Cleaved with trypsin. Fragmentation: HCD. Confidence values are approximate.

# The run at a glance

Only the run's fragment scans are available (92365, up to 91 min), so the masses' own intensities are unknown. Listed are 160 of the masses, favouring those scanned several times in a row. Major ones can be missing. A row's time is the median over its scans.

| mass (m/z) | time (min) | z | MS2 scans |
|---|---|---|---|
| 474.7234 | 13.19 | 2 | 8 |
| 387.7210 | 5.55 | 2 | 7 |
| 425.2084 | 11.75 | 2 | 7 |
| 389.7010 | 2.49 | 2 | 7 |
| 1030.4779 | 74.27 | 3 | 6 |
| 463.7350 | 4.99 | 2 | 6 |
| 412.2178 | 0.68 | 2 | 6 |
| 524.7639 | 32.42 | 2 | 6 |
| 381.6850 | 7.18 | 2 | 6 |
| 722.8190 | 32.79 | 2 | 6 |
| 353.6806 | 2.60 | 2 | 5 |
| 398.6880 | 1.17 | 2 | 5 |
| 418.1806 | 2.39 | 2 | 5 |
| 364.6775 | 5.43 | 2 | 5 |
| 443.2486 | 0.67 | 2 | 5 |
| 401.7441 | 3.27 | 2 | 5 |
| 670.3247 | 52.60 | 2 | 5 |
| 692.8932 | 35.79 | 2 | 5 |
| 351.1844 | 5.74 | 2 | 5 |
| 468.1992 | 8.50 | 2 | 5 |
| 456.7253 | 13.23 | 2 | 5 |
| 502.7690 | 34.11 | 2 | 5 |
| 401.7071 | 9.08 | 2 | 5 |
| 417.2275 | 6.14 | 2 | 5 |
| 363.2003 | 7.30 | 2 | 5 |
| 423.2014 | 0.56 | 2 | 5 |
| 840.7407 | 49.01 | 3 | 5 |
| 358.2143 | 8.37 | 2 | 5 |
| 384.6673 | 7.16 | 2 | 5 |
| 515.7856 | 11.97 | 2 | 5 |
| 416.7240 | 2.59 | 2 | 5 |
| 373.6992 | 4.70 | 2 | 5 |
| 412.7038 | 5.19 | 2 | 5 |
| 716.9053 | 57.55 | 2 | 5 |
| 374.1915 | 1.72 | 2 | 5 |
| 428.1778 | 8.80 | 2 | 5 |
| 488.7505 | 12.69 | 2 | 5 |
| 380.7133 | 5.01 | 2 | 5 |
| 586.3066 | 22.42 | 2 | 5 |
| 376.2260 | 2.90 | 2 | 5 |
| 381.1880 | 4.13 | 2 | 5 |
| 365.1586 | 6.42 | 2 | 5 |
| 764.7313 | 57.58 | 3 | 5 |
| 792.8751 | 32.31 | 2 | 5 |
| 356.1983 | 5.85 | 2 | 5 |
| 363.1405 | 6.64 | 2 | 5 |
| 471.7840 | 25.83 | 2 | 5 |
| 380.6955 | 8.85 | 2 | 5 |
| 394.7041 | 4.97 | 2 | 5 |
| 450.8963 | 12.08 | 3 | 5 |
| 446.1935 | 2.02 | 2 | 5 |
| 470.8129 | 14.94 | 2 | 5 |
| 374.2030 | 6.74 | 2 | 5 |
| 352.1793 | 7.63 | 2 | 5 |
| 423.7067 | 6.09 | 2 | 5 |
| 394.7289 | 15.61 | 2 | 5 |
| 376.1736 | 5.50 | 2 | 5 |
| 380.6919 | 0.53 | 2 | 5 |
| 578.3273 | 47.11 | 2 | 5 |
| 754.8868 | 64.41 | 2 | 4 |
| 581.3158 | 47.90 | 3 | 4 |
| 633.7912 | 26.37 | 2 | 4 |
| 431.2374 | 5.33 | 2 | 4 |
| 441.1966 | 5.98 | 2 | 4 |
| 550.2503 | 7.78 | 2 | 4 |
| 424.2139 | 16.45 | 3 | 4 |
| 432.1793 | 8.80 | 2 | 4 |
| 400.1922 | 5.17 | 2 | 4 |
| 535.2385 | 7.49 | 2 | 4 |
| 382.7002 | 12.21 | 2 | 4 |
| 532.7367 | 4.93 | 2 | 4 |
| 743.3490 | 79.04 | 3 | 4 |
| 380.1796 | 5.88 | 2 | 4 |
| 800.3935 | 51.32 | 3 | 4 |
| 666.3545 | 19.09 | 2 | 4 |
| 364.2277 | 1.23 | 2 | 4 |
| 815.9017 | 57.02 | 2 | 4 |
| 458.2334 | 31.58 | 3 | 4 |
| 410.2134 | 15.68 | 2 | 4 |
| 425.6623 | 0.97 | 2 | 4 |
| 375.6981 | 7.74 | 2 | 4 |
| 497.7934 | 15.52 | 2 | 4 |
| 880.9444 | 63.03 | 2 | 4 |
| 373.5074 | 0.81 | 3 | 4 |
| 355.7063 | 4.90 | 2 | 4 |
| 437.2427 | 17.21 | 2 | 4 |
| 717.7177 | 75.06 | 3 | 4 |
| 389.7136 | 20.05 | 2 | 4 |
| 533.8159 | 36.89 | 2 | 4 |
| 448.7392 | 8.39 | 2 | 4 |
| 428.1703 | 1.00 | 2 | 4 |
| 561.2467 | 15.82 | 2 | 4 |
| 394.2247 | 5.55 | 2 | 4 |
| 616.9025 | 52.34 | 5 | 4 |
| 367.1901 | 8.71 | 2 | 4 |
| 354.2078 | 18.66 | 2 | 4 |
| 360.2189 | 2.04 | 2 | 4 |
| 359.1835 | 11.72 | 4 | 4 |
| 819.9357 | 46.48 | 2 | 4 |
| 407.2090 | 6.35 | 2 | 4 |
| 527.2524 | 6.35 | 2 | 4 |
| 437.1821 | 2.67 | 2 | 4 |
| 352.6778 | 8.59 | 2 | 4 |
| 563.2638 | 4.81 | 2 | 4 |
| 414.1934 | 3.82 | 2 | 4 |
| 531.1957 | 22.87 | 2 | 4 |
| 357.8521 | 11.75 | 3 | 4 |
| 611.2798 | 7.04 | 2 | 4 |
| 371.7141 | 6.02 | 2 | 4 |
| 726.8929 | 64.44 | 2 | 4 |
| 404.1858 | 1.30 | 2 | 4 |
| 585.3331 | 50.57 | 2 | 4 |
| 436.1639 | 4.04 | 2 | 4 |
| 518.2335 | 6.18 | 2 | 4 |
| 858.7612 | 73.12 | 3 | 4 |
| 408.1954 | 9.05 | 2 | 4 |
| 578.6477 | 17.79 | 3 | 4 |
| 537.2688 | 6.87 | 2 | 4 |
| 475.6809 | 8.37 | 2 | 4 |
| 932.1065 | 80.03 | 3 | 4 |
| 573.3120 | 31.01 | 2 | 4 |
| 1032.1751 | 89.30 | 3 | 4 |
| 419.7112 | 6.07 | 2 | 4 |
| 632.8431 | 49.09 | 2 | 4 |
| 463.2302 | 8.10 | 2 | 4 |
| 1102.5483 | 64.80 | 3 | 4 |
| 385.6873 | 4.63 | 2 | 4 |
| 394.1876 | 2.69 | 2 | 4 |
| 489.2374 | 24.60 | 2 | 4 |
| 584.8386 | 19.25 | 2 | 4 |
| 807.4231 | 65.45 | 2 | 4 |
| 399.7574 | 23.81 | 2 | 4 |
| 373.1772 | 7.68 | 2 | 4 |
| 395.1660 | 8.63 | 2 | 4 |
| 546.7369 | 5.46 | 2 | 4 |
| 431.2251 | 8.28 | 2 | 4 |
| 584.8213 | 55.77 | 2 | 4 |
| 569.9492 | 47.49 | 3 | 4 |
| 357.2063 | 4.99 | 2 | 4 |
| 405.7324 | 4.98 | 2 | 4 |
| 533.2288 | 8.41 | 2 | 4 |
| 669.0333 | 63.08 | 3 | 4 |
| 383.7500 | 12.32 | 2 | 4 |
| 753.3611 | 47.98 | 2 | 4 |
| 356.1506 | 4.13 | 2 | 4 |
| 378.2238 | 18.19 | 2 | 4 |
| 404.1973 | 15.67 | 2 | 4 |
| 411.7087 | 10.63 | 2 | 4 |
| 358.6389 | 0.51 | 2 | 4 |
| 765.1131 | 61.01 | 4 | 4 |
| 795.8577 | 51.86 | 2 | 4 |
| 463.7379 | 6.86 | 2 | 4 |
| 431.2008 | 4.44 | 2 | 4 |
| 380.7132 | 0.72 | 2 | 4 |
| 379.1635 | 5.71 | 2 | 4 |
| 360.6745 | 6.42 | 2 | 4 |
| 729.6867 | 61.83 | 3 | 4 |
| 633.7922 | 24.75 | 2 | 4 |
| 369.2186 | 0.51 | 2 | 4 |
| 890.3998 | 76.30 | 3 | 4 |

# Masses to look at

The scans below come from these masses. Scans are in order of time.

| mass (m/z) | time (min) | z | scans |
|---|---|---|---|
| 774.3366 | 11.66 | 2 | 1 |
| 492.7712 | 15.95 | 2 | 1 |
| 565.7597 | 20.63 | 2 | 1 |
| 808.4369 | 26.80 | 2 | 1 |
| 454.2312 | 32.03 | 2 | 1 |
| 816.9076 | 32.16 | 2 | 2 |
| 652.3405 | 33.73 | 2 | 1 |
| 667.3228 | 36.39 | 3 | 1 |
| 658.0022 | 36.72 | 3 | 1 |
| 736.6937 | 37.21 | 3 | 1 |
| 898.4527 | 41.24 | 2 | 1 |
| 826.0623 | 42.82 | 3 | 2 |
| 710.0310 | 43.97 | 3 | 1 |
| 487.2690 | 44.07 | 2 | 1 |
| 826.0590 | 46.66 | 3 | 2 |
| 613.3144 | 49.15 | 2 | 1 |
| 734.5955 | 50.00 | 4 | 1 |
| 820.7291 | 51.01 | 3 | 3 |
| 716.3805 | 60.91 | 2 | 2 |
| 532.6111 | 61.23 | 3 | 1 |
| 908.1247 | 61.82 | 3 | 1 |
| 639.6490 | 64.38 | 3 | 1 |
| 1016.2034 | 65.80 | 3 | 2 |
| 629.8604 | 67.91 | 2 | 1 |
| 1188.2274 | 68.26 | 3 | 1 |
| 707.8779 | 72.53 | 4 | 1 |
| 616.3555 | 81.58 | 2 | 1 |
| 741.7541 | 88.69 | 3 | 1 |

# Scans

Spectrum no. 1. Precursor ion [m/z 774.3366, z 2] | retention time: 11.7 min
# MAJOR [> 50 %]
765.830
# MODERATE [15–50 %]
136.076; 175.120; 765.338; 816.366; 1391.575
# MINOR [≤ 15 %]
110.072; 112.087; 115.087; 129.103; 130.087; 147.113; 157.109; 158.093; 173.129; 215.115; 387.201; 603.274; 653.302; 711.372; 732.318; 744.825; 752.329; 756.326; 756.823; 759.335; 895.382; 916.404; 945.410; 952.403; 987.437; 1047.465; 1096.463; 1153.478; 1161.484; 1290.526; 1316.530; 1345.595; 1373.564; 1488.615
Fragment annotation: 175.120 is y1, 653.302 is y7, 816.366 is y8, 945.410 is y9, 1161.484 is y11, 1290.526 is y12, 1391.575 is y13, 387.201 is b3, 603.274 is b5, 732.318 is b6, 895.382 is b7, 952.403 is b8, 1096.463 is b10, 1153.478 is b11, 1373.564 is b13, 157.109 is y1-H2O, 158.093 is y1-NH3, 215.115 is y2-NH3, 765.338 is prec-H2O++, 765.830 is prec-NH3++, 112.087 is immonium R-NH3, 136.076 is immonium Y
Peptide: RTESEEYGSGGYGR
Confidence: near certain

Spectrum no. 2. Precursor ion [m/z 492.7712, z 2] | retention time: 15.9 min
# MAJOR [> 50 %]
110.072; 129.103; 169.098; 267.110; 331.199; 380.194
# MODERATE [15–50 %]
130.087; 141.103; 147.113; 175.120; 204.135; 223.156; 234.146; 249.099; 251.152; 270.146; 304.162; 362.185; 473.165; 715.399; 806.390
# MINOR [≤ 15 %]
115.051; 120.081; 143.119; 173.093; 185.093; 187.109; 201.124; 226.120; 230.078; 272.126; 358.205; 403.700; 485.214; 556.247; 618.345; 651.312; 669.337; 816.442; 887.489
Fragment annotation: 147.113 is y1, 234.146 is y2, 331.199 is y3, 618.345 is y6, 715.399 is y7, 358.205 is y7++, 816.442 is y8, 887.489 is y9, 169.098 is b2, 270.146 is b3, 129.103 is y1-H2O, 130.087 is y1-NH3, 141.103 is a2, 272.126 is PSS internal
Peptide: PATPSSIPSK
Confidence: near certain

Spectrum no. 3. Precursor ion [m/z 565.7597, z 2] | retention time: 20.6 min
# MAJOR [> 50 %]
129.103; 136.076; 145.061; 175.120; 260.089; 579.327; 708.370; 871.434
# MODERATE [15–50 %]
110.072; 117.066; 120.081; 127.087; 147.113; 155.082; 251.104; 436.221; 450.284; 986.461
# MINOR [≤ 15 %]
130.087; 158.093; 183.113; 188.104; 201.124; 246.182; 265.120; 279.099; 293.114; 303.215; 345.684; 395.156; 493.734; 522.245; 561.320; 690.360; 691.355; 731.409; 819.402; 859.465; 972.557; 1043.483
Fragment annotation: 175.120 is y1, 303.215 is y2, 450.284 is y3, 579.327 is y4, 708.370 is y5, 871.434 is y6, 436.221 is y6++, 986.461 is y7, 493.734 is y7++, 1043.483 is y8, 522.245 is y8++, 145.061 is b2, 260.089 is b3, 158.093 is y1-NH3, 561.320 is y4-H2O, 690.360 is y5-H2O, 345.684 is y5-H2O++, 117.066 is a2, 251.104 is DY-CO internal, 265.120 is YE-CO internal, 279.099 is DY internal, 293.114 is YE internal, 120.081 is immonium F, 136.076 is immonium Y
Peptide: SGDYEEFKR
Confidence: near certain

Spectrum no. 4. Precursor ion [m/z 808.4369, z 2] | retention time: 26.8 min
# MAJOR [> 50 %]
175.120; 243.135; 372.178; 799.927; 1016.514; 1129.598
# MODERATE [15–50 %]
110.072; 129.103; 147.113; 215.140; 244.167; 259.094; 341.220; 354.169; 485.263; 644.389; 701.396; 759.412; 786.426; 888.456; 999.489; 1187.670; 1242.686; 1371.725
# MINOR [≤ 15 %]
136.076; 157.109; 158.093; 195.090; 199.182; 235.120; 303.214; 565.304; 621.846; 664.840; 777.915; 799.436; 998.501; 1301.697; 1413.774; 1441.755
Fragment annotation: 175.120 is y1, 1301.697 is y13, 664.840 is b14++, 1441.755 is b15, 157.109 is y1-H2O, 158.093 is y1-NH3, 485.263 is y10-NH3++, 799.436 is prec-H2O++, 799.927 is prec-NH3++
Peptide: RGTPFAAQTAAANAIR
Confidence: toss-up
Likely also present: IEELLQEDQNVKR/2 at m/z 807.43, with 243.135 is b2, 303.214 is y2, 372.178 is b3, 644.389 is y5, 759.412 is y6, 888.456 is y7, 1016.514 is y8, 1129.598 is y9, 1242.686 is y10, 1371.725 is y11

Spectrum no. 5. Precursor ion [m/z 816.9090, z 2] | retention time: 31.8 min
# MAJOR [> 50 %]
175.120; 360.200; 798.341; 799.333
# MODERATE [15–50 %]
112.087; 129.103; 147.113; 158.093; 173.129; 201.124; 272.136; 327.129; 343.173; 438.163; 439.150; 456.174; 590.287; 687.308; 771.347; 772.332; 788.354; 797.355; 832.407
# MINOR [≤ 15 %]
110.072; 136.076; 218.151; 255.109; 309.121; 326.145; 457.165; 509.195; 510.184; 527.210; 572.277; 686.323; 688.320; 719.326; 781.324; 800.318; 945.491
Fragment annotation: 147.113 is y1, 218.151 is y2, 719.326 is y7, 832.407 is y8, 945.491 is y9, 201.124 is b2, 129.103 is y1-H2O, 173.129 is a2
Peptide: SISGSQQILEADGEAK
Confidence: very likely

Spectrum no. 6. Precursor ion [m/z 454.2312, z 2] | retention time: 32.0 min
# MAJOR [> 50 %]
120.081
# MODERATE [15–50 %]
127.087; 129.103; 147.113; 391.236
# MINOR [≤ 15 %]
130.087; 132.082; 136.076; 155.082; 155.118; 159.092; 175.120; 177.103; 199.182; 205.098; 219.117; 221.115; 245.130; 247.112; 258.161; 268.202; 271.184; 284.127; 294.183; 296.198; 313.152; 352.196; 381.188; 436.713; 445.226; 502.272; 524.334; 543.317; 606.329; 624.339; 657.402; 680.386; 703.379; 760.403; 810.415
Fragment annotation: no ion series assigned
Peptide: no peptide assigned

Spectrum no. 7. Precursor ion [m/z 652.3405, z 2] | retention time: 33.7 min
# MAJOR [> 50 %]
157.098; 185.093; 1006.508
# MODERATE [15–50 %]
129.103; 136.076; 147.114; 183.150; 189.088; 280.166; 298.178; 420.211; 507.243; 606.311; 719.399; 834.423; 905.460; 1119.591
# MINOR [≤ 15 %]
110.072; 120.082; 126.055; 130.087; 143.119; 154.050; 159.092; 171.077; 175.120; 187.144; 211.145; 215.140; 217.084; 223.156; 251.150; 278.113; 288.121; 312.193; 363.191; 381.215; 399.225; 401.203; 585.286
Fragment annotation: 147.114 is y1, 363.191 is y3, 420.211 is y4, 507.243 is y5, 606.311 is y6, 719.399 is y7, 834.423 is y8, 905.460 is y9, 1006.508 is y10, 1119.591 is y11, 185.093 is b2, 298.178 is b3, 399.225 is b4, 585.286 is b6, 129.103 is y1-H2O, 130.087 is y1-NH3, 280.166 is b3-H2O, 381.215 is b4-H2O, 157.098 is a2, 183.150 is PI-CO internal, 187.144 is IT-CO internal, 189.088 is SE-CO internal, 211.145 is PI internal, 215.140 is IT internal, 217.084 is SE internal, 288.121 is TAD internal, 312.193 is PIT internal, 401.203 is ITAD internal
Peptide: SPITADIVSGSEK
Confidence: near certain

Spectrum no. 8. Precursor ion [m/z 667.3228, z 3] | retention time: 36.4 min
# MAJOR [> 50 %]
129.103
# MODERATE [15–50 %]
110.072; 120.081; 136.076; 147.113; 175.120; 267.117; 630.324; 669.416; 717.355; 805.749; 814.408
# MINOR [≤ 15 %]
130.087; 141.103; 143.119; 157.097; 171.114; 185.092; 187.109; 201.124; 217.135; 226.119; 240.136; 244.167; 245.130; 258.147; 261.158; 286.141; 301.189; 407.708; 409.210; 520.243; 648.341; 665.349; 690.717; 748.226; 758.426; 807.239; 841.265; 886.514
Fragment annotation: 147.113 is y1, 244.167 is y4++, 258.147 is b2, 129.103 is y1-H2O, 130.087 is y1-NH3, 240.136 is b2-H2O, 520.243 is YDQL internal, 110.072 is immonium H, 120.081 is immonium F, 136.076 is immonium Y
Peptide: KEPFFYGHDNYDQLVK
Confidence: toss-up

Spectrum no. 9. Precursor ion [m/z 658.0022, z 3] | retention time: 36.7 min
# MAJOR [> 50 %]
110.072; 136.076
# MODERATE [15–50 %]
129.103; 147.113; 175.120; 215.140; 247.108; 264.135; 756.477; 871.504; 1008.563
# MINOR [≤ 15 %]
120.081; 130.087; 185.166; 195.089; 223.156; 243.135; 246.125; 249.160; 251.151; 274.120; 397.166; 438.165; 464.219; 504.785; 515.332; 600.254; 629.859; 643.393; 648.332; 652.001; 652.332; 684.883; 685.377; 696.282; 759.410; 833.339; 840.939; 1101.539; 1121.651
Fragment annotation: 175.120 is y1, 515.332 is y4, 643.393 is y5, 756.477 is y6, 871.504 is y7, 1008.563 is y8, 504.785 is y8++, 1121.651 is y9, 629.859 is y10++, 759.410 is y12++, 840.939 is y13++, 684.883 is y11-H2O++, 685.377 is y11-NH3++, 274.120 is b2-H2O, 438.165 is b3-NH3, 696.282 is b5-H2O, 833.339 is b6-H2O, 600.254 is b9-NH3++, 264.135 is a2, 652.001 is prec-H2O+++, 652.332 is prec-NH3+++, 223.156 is HI-CO internal, 251.151 is HI internal, 397.166 is MQH internal, 110.072 is immonium H, 136.076 is immonium Y
Peptide: QYYMQHIHDLQLQVR
Confidence: near certain

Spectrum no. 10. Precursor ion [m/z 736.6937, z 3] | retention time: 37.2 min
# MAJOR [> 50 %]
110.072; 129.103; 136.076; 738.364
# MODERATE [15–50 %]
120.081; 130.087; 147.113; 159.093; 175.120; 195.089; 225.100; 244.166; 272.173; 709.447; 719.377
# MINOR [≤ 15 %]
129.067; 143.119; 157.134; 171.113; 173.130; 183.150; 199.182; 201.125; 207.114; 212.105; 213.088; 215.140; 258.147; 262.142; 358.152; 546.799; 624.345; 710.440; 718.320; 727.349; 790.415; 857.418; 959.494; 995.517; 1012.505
Fragment annotation: 147.113 is y1, 262.142 is y2, 719.377 is y6, 225.100 is b2, 857.418 is b8, 129.103 is y1-H2O, 130.087 is y1-NH3, 258.147 is VSA internal, 110.072 is immonium H, 120.081 is immonium F
Peptide: HSFLVSADMAHGVHPNFVDK
Confidence: very likely

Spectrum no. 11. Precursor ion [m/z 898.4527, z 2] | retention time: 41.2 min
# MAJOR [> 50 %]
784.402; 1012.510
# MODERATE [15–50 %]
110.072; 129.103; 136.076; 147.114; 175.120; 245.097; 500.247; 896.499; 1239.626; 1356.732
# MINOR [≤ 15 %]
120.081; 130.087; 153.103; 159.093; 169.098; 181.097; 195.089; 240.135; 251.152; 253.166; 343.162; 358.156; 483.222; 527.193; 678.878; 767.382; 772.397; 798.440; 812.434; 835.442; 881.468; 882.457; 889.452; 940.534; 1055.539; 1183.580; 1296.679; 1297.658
Fragment annotation: 175.120 is y1, 784.402 is y6, 1183.580 is y10, 500.247 is b4, 1012.510 is b9, 767.382 is y6-NH3, 253.166 is b2-NH3, 483.222 is b4-NH3, 889.452 is prec-H2O++, 343.162 is IND internal, 136.076 is immonium Y
Peptide: LRDDIGINDPYVSYR
Confidence: very likely

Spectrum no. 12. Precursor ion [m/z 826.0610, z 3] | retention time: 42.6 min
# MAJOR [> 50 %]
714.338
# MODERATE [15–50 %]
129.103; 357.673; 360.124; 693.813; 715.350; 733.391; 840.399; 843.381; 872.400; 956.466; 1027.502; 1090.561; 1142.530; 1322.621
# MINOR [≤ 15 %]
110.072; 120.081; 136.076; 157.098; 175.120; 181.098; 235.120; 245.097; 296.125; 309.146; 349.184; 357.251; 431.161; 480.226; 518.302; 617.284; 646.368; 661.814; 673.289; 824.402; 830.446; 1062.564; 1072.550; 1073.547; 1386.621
Fragment annotation: 175.120 is y1, 349.184 is y3, 480.226 is y4, 617.284 is y5, 309.146 is y5++, 714.338 is y6, 357.673 is y6++, 843.381 is y7, 956.466 is y8, 1027.502 is y9, 1142.530 is y10, 1386.621 is y12, 693.813 is y12++, 872.400 is y15++, 518.302 is b4, 733.391 is b6, 830.446 is b7, 1090.561 is b9, 1322.621 is y12-CH4SO, 661.814 is y12-CH4SO++, 840.399 is y15-CH4SO++, 1072.550 is b9-H2O, 1062.564 is a9, 235.120 is PH internal, 245.097 is PM[Oxidation] internal, 360.124 is PM[Oxidation]D internal, 431.161 is PM[Oxidation]DA internal, 673.289 is PM[Oxidation]DALE internal, 110.072 is immonium H, 120.081 is immonium F, 136.076 is immonium Y, 1073.547 is b9-H2O isotope
Peptide: KFELQSPPYPM[Oxidation]DALEPHMSSR
Confidence: very likely
Other possibilities: KFELQSPPYP[Oxidation]MDALEPHMSSR [long shot]
Localization is not certain.

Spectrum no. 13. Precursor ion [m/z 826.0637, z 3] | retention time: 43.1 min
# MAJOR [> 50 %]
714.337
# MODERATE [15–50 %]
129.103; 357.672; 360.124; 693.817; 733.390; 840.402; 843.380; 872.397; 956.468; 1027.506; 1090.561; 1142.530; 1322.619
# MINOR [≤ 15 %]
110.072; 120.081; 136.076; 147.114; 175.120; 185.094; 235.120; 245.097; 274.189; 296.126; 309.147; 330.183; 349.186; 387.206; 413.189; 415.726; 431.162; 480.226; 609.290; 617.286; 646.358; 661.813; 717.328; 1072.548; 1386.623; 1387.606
Same precursor as scan 12. Recurring here: that scan's y6++, y7, y8, y9, y10, y12, y12++ and y15++.
Fragment annotation: 175.120 is y1, 349.186 is y3, 480.226 is y4, 617.286 is y5, 309.147 is y5++, 714.337 is y6, 357.672 is y6++, 843.380 is y7, 956.468 is y8, 1027.506 is y9, 1142.530 is y10, 1386.623 is y12, 693.817 is y12++, 872.397 is y15++, 646.358 is b5, 733.390 is b6, 415.726 is b7++, 1090.561 is b9, 413.189 is y7-H2O++, 1322.619 is y12-CH4SO, 661.813 is y12-CH4SO++, 840.402 is y15-CH4SO++, 387.206 is b3-H2O, 1072.548 is b9-H2O, 185.094 is SP internal, 235.120 is PH internal, 245.097 is PM[Oxidation] internal, 360.124 is PM[Oxidation]D internal, 431.162 is PM[Oxidation]DA internal, 110.072 is immonium H, 120.081 is immonium F, 136.076 is immonium Y
Peptide: KFELQSPPYPM[Oxidation]DALEPHMSSR
Confidence: likely
Other possibilities: KFELQSPPYP[Oxidation]MDALEPHMSSR [long shot]
Localization is not certain.

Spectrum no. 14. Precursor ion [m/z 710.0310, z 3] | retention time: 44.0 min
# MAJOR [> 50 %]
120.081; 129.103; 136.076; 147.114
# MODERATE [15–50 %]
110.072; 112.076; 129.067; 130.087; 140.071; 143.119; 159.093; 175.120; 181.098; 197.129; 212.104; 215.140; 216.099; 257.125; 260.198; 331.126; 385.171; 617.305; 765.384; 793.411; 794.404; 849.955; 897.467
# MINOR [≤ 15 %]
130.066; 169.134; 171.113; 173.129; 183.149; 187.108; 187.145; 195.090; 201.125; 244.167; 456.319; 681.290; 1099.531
Fragment annotation: 147.114 is y1, 260.198 is y2, 456.319 is y4, 793.411 is y13++, 849.955 is y14++, 216.099 is b2, 331.126 is b3, 129.103 is y1-H2O, 130.087 is y1-NH3
Peptide: TNDVLTEEIQERDEPVLK
Confidence: very likely

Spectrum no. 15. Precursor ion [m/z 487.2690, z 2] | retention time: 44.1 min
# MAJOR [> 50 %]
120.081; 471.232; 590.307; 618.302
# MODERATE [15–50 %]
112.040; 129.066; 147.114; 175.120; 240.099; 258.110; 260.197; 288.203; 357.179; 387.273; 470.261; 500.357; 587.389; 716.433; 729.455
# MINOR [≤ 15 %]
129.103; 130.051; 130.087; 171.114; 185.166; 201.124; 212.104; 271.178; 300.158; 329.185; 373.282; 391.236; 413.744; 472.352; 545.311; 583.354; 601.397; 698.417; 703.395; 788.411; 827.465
Fragment annotation: 175.120 is y1, 288.203 is y2, 387.273 is y3, 500.357 is y4, 587.389 is y5, 716.433 is y6, 130.051 is b1, 258.110 is b2, 271.178 is y2-NH3, 698.417 is y6-H2O, 827.465 is y7-NH3, 413.744 is y7-H2O++, 240.099 is b2-H2O
Peptide: [Acetyl]-SQESLVLR
Confidence: near certain
Likely also present: RAEGGFLGAEVILK/3 at m/z 487.28, with 147.114 is y1, 260.197 is y2, 373.282 is y3, 471.232 is b5, 472.352 is y4, 601.397 is y5, 618.302 is b6, 729.455 is y7, 788.411 is b8

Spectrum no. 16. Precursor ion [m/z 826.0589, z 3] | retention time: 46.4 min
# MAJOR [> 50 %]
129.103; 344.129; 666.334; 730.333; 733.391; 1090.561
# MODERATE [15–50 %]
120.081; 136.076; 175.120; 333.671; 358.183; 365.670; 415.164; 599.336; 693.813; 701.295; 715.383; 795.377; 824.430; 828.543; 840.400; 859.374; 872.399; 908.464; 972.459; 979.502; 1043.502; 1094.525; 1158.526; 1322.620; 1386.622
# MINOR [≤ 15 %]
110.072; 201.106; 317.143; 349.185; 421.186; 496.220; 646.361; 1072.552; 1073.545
The same precursor as scan 12, but 4 min later. A modification may sit on another residue here, which would move the fragments between the two sites. Recurring here: scan 12's b6, b9, y1, y3, y12, y12++ and y15++.
Fragment annotation: 175.120 is y1, 349.185 is y3, 496.220 is y4, 317.143 is y5++, 730.333 is y6, 365.670 is y6++, 859.374 is y7, 972.459 is y8, 1043.502 is y9, 1158.526 is y10, 1386.622 is y12, 693.813 is y12++, 872.399 is y15++, 646.361 is b5, 733.391 is b6, 1090.561 is b9, 666.334 is y6-CH4SO, 333.671 is y6-CH4SO++, 795.377 is y7-CH4SO, 421.186 is y7-H2O++, 908.464 is y8-CH4SO, 979.502 is y9-CH4SO, 1094.525 is y10-CH4SO, 1322.620 is y12-CH4SO, 840.400 is y15-CH4SO++, 715.383 is b6-H2O, 1072.552 is b9-H2O, 344.129 is PMD internal, 415.164 is PMDA internal, 701.295 is PPYPMD internal, 110.072 is immonium H, 120.081 is immonium F, 136.076 is immonium Y
Peptide: KFELQSPPYPMDALEPHM[Oxidation]SSR
Confidence: near certain

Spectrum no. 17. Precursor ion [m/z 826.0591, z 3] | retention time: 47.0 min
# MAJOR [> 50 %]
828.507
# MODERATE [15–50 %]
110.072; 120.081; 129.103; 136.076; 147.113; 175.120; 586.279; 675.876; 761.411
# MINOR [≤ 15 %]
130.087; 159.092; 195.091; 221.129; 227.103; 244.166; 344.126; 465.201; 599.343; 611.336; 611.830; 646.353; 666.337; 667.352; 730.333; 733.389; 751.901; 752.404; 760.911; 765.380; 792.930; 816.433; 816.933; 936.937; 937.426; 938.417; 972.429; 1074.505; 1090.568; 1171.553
The same precursor as scan 16. Recurring here: scan 16's b5, b6, b9, y1 and y6.
Fragment annotation: 175.120 is y1, 730.333 is y6, 646.353 is b5, 733.389 is b6, 1090.568 is b9, 666.337 is y6-CH4SO, 344.126 is PMD internal, 110.072 is immonium H, 120.081 is immonium F, 136.076 is immonium Y
Peptide: KFELQSPPYPMDALEPHM[Oxidation]SSR
Confidence: likely

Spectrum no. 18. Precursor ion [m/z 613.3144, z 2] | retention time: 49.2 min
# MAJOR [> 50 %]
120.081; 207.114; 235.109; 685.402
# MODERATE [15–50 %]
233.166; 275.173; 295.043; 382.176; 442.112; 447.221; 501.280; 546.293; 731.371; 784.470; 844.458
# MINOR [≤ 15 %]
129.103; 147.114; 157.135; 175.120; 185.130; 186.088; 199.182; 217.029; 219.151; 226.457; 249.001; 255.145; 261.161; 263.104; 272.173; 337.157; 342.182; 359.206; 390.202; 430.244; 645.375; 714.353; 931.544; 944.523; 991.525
Fragment annotation: 147.114 is y1, 275.173 is y3, 390.202 is y4, 447.221 is y5, 546.293 is y6, 731.371 is y8, 844.458 is y9, 991.525 is y10, 235.109 is b2, 382.176 is b3, 129.103 is y1-H2O, 714.353 is y8-NH3, 207.114 is a2, 186.088 is GQ internal, 233.166 is FL-CO internal, 261.161 is FL internal, 342.182 is GQVG internal, 120.081 is immonium F
Peptide: SFFLGQVGN[Deamidated]GAK
Confidence: near certain

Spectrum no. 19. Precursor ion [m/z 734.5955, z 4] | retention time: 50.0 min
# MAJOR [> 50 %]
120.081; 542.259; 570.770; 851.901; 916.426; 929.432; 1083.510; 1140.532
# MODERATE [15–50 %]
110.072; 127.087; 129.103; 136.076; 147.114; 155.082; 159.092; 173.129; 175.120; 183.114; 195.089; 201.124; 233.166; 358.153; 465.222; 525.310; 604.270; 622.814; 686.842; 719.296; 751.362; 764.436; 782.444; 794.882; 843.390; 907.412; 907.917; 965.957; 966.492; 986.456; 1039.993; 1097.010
Fragment annotation: 175.120 is y1, 622.814 is y10++, 686.842 is y11++, 751.362 is y12++, 794.882 is y13++, 851.901 is y14++, 916.426 is y15++, 965.957 is y16++, 1097.010 is y18++, 201.124 is b2, 843.390 is y14-NH3++, 907.412 is y15-H2O++, 907.917 is y15-NH3++, 183.114 is b2-H2O, 173.129 is a2, 110.072 is immonium H, 120.081 is immonium F, 136.076 is immonium Y, 159.092 is immonium W
Peptide: VTEWNLDFVENSEQGDRYQELAHR
Confidence: very likely

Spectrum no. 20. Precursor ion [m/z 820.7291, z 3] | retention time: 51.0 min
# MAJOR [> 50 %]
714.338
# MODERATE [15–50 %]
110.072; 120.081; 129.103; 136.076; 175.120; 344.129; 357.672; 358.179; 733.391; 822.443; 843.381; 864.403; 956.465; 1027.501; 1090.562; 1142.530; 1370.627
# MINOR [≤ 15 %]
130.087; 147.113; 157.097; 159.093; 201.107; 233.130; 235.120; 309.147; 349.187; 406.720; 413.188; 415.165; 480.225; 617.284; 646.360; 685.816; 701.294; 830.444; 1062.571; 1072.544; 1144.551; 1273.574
Relative to scan 16, the neutral mass is about 15.99 Da lighter. Shared peaks include scan 16's b5, b6, b9, y1 and y3. Shifted by that mass, divided by the ion's charge: scan 16's y4 to 480.225, y5++ to 309.147, y6 to 714.338, y6++ to 357.672, y7 to 843.381.
Fragment annotation: 175.120 is y1, 349.187 is y3, 480.225 is y4, 617.284 is y5, 309.147 is y5++, 714.338 is y6, 357.672 is y6++, 843.381 is y7, 956.465 is y8, 1027.501 is y9, 1142.530 is y10, 1273.574 is y11, 1370.627 is y12, 685.816 is y12++, 864.403 is y15++, 646.360 is b5, 733.391 is b6, 830.444 is b7, 1090.562 is b9, 413.188 is y7-H2O++, 406.720 is b7-H2O++, 1072.544 is b9-H2O, 1062.571 is a9, 235.120 is PH internal, 344.129 is PMD internal, 358.179 is PPY internal, 415.165 is PMDA internal, 110.072 is immonium H, 120.081 is immonium F, 136.076 is immonium Y
Peptide: KFELQSPPYPMDALEPHMSSR
Confidence: near certain

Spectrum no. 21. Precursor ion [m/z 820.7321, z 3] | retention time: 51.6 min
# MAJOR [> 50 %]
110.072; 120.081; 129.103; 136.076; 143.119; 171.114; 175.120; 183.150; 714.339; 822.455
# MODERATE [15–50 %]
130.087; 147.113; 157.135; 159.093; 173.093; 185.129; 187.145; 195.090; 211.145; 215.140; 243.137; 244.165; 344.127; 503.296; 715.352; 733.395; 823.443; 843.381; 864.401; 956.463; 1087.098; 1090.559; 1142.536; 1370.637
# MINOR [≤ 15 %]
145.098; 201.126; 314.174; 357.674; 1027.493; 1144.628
Same precursor as scan 20. Shared peaks include that scan's y6, y6++, y7, y8, y9, y10, y12 and y15++.
Fragment annotation: 175.120 is y1, 714.339 is y6, 357.674 is y6++, 843.381 is y7, 956.463 is y8, 1027.493 is y9, 1142.536 is y10, 1370.637 is y12, 864.401 is y15++, 733.395 is b6, 1090.559 is b9, 314.174 is ALE internal, 344.127 is PMD internal, 110.072 is immonium H, 120.081 is immonium F, 136.076 is immonium Y
Peptide: KFELQSPPYPMDALEPHMSSR
Confidence: very likely

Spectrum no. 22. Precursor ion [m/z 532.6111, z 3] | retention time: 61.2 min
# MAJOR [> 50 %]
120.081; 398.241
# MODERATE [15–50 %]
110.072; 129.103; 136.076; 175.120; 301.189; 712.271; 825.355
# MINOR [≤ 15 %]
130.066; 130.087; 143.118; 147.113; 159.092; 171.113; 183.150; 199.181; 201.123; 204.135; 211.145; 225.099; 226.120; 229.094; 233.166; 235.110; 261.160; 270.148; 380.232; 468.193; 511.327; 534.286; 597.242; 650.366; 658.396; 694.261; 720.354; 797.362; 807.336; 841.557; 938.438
Fragment annotation: 147.113 is y1, 204.135 is y2, 301.189 is y3, 398.241 is y4, 511.327 is y5, 658.396 is y6, 225.099 is b2, 597.242 is b5, 712.271 is b6, 825.355 is b7, 938.438 is b8, 129.103 is y1-H2O, 130.087 is y1-NH3, 380.232 is y4-H2O, 694.261 is b6-H2O, 797.362 is a7, 183.150 is IP-CO internal, 211.145 is IP internal, 233.166 is IF-CO internal, 261.160 is IF internal, 110.072 is immonium H, 120.081 is immonium F, 159.092 is immonium W
Peptide: HSGWEDLIFIPPGK
Confidence: near certain

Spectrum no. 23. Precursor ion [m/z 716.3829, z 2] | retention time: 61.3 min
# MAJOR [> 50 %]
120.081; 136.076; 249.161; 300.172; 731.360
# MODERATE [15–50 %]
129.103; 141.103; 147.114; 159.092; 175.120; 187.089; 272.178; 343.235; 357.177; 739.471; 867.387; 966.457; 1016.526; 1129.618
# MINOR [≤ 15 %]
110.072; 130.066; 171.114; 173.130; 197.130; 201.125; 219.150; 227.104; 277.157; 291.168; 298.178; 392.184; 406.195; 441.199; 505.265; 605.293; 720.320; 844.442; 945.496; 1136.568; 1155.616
Fragment annotation: 147.114 is y1, 343.235 is y3, 739.471 is y7, 1155.616 is y10, 277.157 is b2, 392.184 is b3, 129.103 is y1-H2O, 249.161 is a2, 298.178 is PSI internal, 136.076 is immonium Y, 159.092 is immonium W
Peptide: YIDWDPSIVPVK
Confidence: very likely

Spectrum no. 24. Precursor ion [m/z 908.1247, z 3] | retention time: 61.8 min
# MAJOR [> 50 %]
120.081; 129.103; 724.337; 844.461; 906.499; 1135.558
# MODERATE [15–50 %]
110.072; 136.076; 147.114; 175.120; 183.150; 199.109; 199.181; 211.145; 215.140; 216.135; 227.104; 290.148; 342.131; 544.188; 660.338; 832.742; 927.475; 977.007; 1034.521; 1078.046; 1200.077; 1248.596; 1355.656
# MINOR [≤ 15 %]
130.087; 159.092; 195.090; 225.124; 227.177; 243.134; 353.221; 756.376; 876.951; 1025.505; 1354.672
Fragment annotation: 175.120 is y1, 290.148 is y2, 1355.656 is y13, 756.376 is y14++, 876.951 is y16++, 927.475 is y17++, 977.007 is y18++, 1034.521 is y19++, 1078.046 is y20++, 1135.558 is y21++, 1200.077 is y22++, 1248.596 is y23++, 832.742 is y23+++, 227.177 is b2, 1025.505 is y19-H2O++, 199.181 is a2, 342.131 is PED internal, 544.188 is PEDSD internal
Peptide: LLPEDSDVTQLRPPAAADLISDDDR
Confidence: near certain

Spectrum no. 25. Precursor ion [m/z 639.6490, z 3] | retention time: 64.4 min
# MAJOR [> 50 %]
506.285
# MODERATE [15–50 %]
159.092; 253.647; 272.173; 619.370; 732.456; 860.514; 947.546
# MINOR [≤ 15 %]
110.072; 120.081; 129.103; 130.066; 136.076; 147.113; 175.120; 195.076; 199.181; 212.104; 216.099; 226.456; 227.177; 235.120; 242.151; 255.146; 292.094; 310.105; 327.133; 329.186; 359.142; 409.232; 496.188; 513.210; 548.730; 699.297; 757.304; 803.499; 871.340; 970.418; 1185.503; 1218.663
Fragment annotation: 175.120 is y1, 272.173 is y2, 409.232 is y3, 506.285 is y4, 253.647 is y4++, 619.370 is y5, 732.456 is y6, 803.499 is y7, 860.514 is y8, 947.546 is y9, 1218.663 is y12, 212.104 is b2, 327.133 is b3, 513.210 is b4, 699.297 is b5, 871.340 is b7, 970.418 is b8, 1185.503 is b11, 255.146 is y2-NH3, 195.076 is b2-NH3, 310.105 is b3-NH3, 496.188 is b4-NH3, 199.181 is LL-CO internal, 216.099 is SGA internal, 227.177 is LL internal, 235.120 is PH internal, 242.151 is GAL internal, 329.186 is SGAL internal, 110.072 is immonium H, 159.092 is immonium W
Peptide: NPDWWGDVSGALLPHPR
Confidence: near certain

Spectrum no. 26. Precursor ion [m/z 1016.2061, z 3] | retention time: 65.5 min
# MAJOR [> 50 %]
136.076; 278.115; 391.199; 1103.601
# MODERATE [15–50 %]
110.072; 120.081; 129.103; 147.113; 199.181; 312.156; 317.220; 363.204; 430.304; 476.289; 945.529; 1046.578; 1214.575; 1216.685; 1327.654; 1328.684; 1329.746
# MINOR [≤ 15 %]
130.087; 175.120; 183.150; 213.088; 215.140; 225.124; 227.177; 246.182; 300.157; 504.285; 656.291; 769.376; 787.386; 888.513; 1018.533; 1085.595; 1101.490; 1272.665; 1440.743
Fragment annotation: 147.113 is y1, 246.182 is y2, 317.220 is y3, 430.304 is y4, 888.513 is y8, 945.529 is y9, 1046.578 is y10, 1103.601 is y11, 1216.685 is y12, 278.115 is b3, 391.199 is b4, 504.285 is b5, 129.103 is y1-H2O, 130.087 is y1-NH3, 1085.595 is y11-H2O, 363.204 is a4, 476.289 is a5, 199.181 is IL-CO internal, 213.088 is PD internal, 227.177 is IL internal, 312.156 is PDV internal, 136.076 is immonium Y
Peptide: GGYILSDNSSGNKPDVILIGTGSELEIAVK
Confidence: very likely

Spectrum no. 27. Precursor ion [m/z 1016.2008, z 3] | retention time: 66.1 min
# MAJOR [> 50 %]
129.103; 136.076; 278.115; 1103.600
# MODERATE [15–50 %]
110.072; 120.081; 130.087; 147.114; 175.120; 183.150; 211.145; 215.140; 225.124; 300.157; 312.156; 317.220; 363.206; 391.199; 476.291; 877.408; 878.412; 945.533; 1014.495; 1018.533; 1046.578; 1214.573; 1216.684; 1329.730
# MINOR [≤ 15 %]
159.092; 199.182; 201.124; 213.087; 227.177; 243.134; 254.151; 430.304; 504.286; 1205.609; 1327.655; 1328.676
Same precursor as scan 26. Shared peaks include that scan's b5, y1, y3, y4, y9, y10, y11 and y12.
Fragment annotation: 147.114 is y1, 317.220 is y3, 430.304 is y4, 945.533 is y9, 1046.578 is y10, 1103.600 is y11, 1216.684 is y12, 278.115 is b3, 391.199 is b4, 504.286 is b5, 129.103 is y1-H2O, 130.087 is y1-NH3, 363.206 is a4, 476.291 is a5, 199.182 is IL-CO internal, 201.124 is LS internal, 213.087 is PD internal, 215.140 is EL-CO internal, 225.124 is EL-H2O internal, 227.177 is IL internal, 243.134 is EL internal, 312.156 is PDV internal, 136.076 is immonium Y
Peptide: GGYILSDNSSGNKPDVILIGTGSELEIAVK
Confidence: very likely

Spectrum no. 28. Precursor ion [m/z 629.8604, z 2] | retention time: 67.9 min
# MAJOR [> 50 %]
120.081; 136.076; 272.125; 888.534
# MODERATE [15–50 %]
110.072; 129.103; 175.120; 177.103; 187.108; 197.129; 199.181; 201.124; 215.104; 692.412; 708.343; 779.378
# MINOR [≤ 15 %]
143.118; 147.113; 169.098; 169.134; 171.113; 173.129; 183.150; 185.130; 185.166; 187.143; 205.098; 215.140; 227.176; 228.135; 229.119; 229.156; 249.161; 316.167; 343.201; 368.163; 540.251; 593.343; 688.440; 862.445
Fragment annotation: 175.120 is y1, 593.343 is y5, 692.412 is y6, 888.534 is y8, 215.104 is b2, 272.125 is b3, 187.108 is a2, 143.118 is VA-CO internal, 169.134 is VP-CO internal, 171.113 is VA internal, 173.129 is SL-CO internal, 197.129 is VP internal, 201.124 is SL internal, 120.081 is immonium F
Peptide: DVGVPVVAFSLR
Confidence: near certain

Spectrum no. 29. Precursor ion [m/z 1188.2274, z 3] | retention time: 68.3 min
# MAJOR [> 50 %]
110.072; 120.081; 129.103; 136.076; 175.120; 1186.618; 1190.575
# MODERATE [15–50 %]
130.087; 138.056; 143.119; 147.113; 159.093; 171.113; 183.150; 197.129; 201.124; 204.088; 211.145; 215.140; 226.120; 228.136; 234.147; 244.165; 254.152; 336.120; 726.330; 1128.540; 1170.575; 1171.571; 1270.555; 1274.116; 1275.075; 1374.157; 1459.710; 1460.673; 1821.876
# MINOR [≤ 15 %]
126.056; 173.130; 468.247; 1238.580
Fragment annotation: 147.113 is y1, 234.147 is y2, 468.247 is y4, 726.330 is y6, 1270.555 is y12, 1821.876 is y17, 1128.540 is y21++, 1238.580 is y23++, 1274.116 is y24++, 1374.157 is y26++, 336.120 is b3, 129.103 is y1-H2O, 130.087 is y1-NH3, 143.119 is GI-CO internal, 171.113 is GI internal, 173.130 is TV-CO internal, 197.129 is IT-H2O internal, 201.124 is TV internal, 215.140 is IT internal, 228.136 is VAG internal, 110.072 is immonium H, 120.081 is immonium F, 136.076 is immonium Y
Peptide: YGDYFGITVAGYPEAHPEVILGEEGATEEAYSK
Confidence: very likely

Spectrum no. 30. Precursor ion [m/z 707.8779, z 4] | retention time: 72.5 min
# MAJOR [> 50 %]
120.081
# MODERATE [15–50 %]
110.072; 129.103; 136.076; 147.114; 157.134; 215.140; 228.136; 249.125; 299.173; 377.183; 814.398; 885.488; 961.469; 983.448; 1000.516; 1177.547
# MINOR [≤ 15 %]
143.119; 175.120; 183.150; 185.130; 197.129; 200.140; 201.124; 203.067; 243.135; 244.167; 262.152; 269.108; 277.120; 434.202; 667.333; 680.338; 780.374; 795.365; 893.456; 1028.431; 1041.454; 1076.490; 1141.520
Fragment annotation: 147.114 is y1, 228.136 is b2, 129.103 is y1-H2O, 1000.516 is y8-NH3, 893.456 is y15-NH3++, 200.140 is a2, 110.072 is immonium H, 120.081 is immonium F
Peptide: INTEILGVSVDSVFSHLAWVQTERK
Confidence: long shot
Other possibilities: LNTEILGVSVDSVFSHLAWVQTERK [long shot]
The sequence fits with Ile and with Leu.

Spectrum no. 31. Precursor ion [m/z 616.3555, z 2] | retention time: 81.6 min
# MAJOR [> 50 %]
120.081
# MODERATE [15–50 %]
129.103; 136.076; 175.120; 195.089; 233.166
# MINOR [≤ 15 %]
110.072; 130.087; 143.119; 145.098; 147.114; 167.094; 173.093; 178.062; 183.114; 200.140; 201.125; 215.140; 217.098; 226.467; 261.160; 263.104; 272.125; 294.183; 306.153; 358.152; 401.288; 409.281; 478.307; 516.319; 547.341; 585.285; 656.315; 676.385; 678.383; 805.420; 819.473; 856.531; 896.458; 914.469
Fragment annotation: 175.120 is y1, 401.288 is y3, 856.531 is y7, 263.104 is b2, 120.081 is immonium F
Peptide: FDINDILLLR
Confidence: very likely

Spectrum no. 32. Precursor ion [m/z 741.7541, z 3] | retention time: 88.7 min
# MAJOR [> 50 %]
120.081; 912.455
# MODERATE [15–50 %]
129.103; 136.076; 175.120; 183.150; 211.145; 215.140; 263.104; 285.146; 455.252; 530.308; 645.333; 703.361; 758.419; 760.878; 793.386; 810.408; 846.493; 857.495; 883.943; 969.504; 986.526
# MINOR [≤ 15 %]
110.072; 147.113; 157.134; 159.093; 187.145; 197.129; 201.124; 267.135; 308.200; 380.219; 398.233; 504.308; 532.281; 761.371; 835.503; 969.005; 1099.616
Fragment annotation: 175.120 is y1, 530.308 is y4, 645.333 is y5, 758.419 is y6, 857.495 is y7, 986.526 is y8, 1099.616 is y9, 846.493 is y15++, 263.104 is b2, 532.281 is b5, 969.504 is y8-NH3, 183.150 is LP-CO internal, 187.145 is LT-CO internal, 197.129 is LT-H2O internal, 211.145 is LP internal, 215.140 is LT internal, 308.200 is LPP internal, 120.081 is immonium F
Peptide: FDVGLPPILTALEVLDNQIR
Confidence: toss-up

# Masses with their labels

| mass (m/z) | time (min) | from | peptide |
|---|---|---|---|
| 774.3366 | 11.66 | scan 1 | RTESEEYGSGGYGR |
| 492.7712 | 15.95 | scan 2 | PATPSSIPSK |
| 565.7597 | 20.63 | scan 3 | SGDYEEFKR |
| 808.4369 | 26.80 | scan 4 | RGTPFAAQTAAANAIR (uncertain) |
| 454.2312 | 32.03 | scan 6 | no label |
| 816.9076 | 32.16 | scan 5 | SISGSQQILEADGEAK |
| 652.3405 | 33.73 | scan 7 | SPITADIVSGSEK |
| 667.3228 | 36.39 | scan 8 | KEPFFYGHDNYDQLVK (uncertain) |
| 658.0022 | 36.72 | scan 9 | QYYMQHIHDLQLQVR |
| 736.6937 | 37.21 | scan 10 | HSFLVSADMAHGVHPNFVDK |
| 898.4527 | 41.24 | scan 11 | LRDDIGINDPYVSYR |
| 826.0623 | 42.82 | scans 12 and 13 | KFELQSPPYPM[Oxidation]DALEPHMSSR (site uncertain) |
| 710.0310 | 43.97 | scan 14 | TNDVLTEEIQERDEPVLK |
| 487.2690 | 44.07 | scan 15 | [Acetyl]-SQESLVLR |
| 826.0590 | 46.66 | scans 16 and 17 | KFELQSPPYPMDALEPHM[Oxidation]SSR |
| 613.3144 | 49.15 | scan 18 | SFFLGQVGN[Deamidated]GAK |
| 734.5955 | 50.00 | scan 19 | VTEWNLDFVENSEQGDRYQELAHR |
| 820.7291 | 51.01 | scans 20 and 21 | KFELQSPPYPMDALEPHMSSR |
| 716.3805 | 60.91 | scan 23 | YIDWDPSIVPVK |
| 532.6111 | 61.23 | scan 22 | HSGWEDLIFIPPGK |
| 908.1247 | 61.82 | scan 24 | LLPEDSDVTQLRPPAAADLISDDDR |
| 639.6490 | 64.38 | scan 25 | NPDWWGDVSGALLPHPR |
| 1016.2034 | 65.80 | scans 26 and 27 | GGYILSDNSSGNKPDVILIGTGSELEIAVK |
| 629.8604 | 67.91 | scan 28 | DVGVPVVAFSLR |
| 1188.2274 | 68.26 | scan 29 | YGDYFGITVAGYPEAHPEVILGEEGATEEAYSK |
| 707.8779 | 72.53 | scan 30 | INTEILGVSVDSVFSHLAWVQTERK (only a guess) |
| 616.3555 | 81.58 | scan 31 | FDINDILLLR |
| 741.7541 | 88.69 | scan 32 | FDVGLPPILTALEVLDNQIR (only a guess) |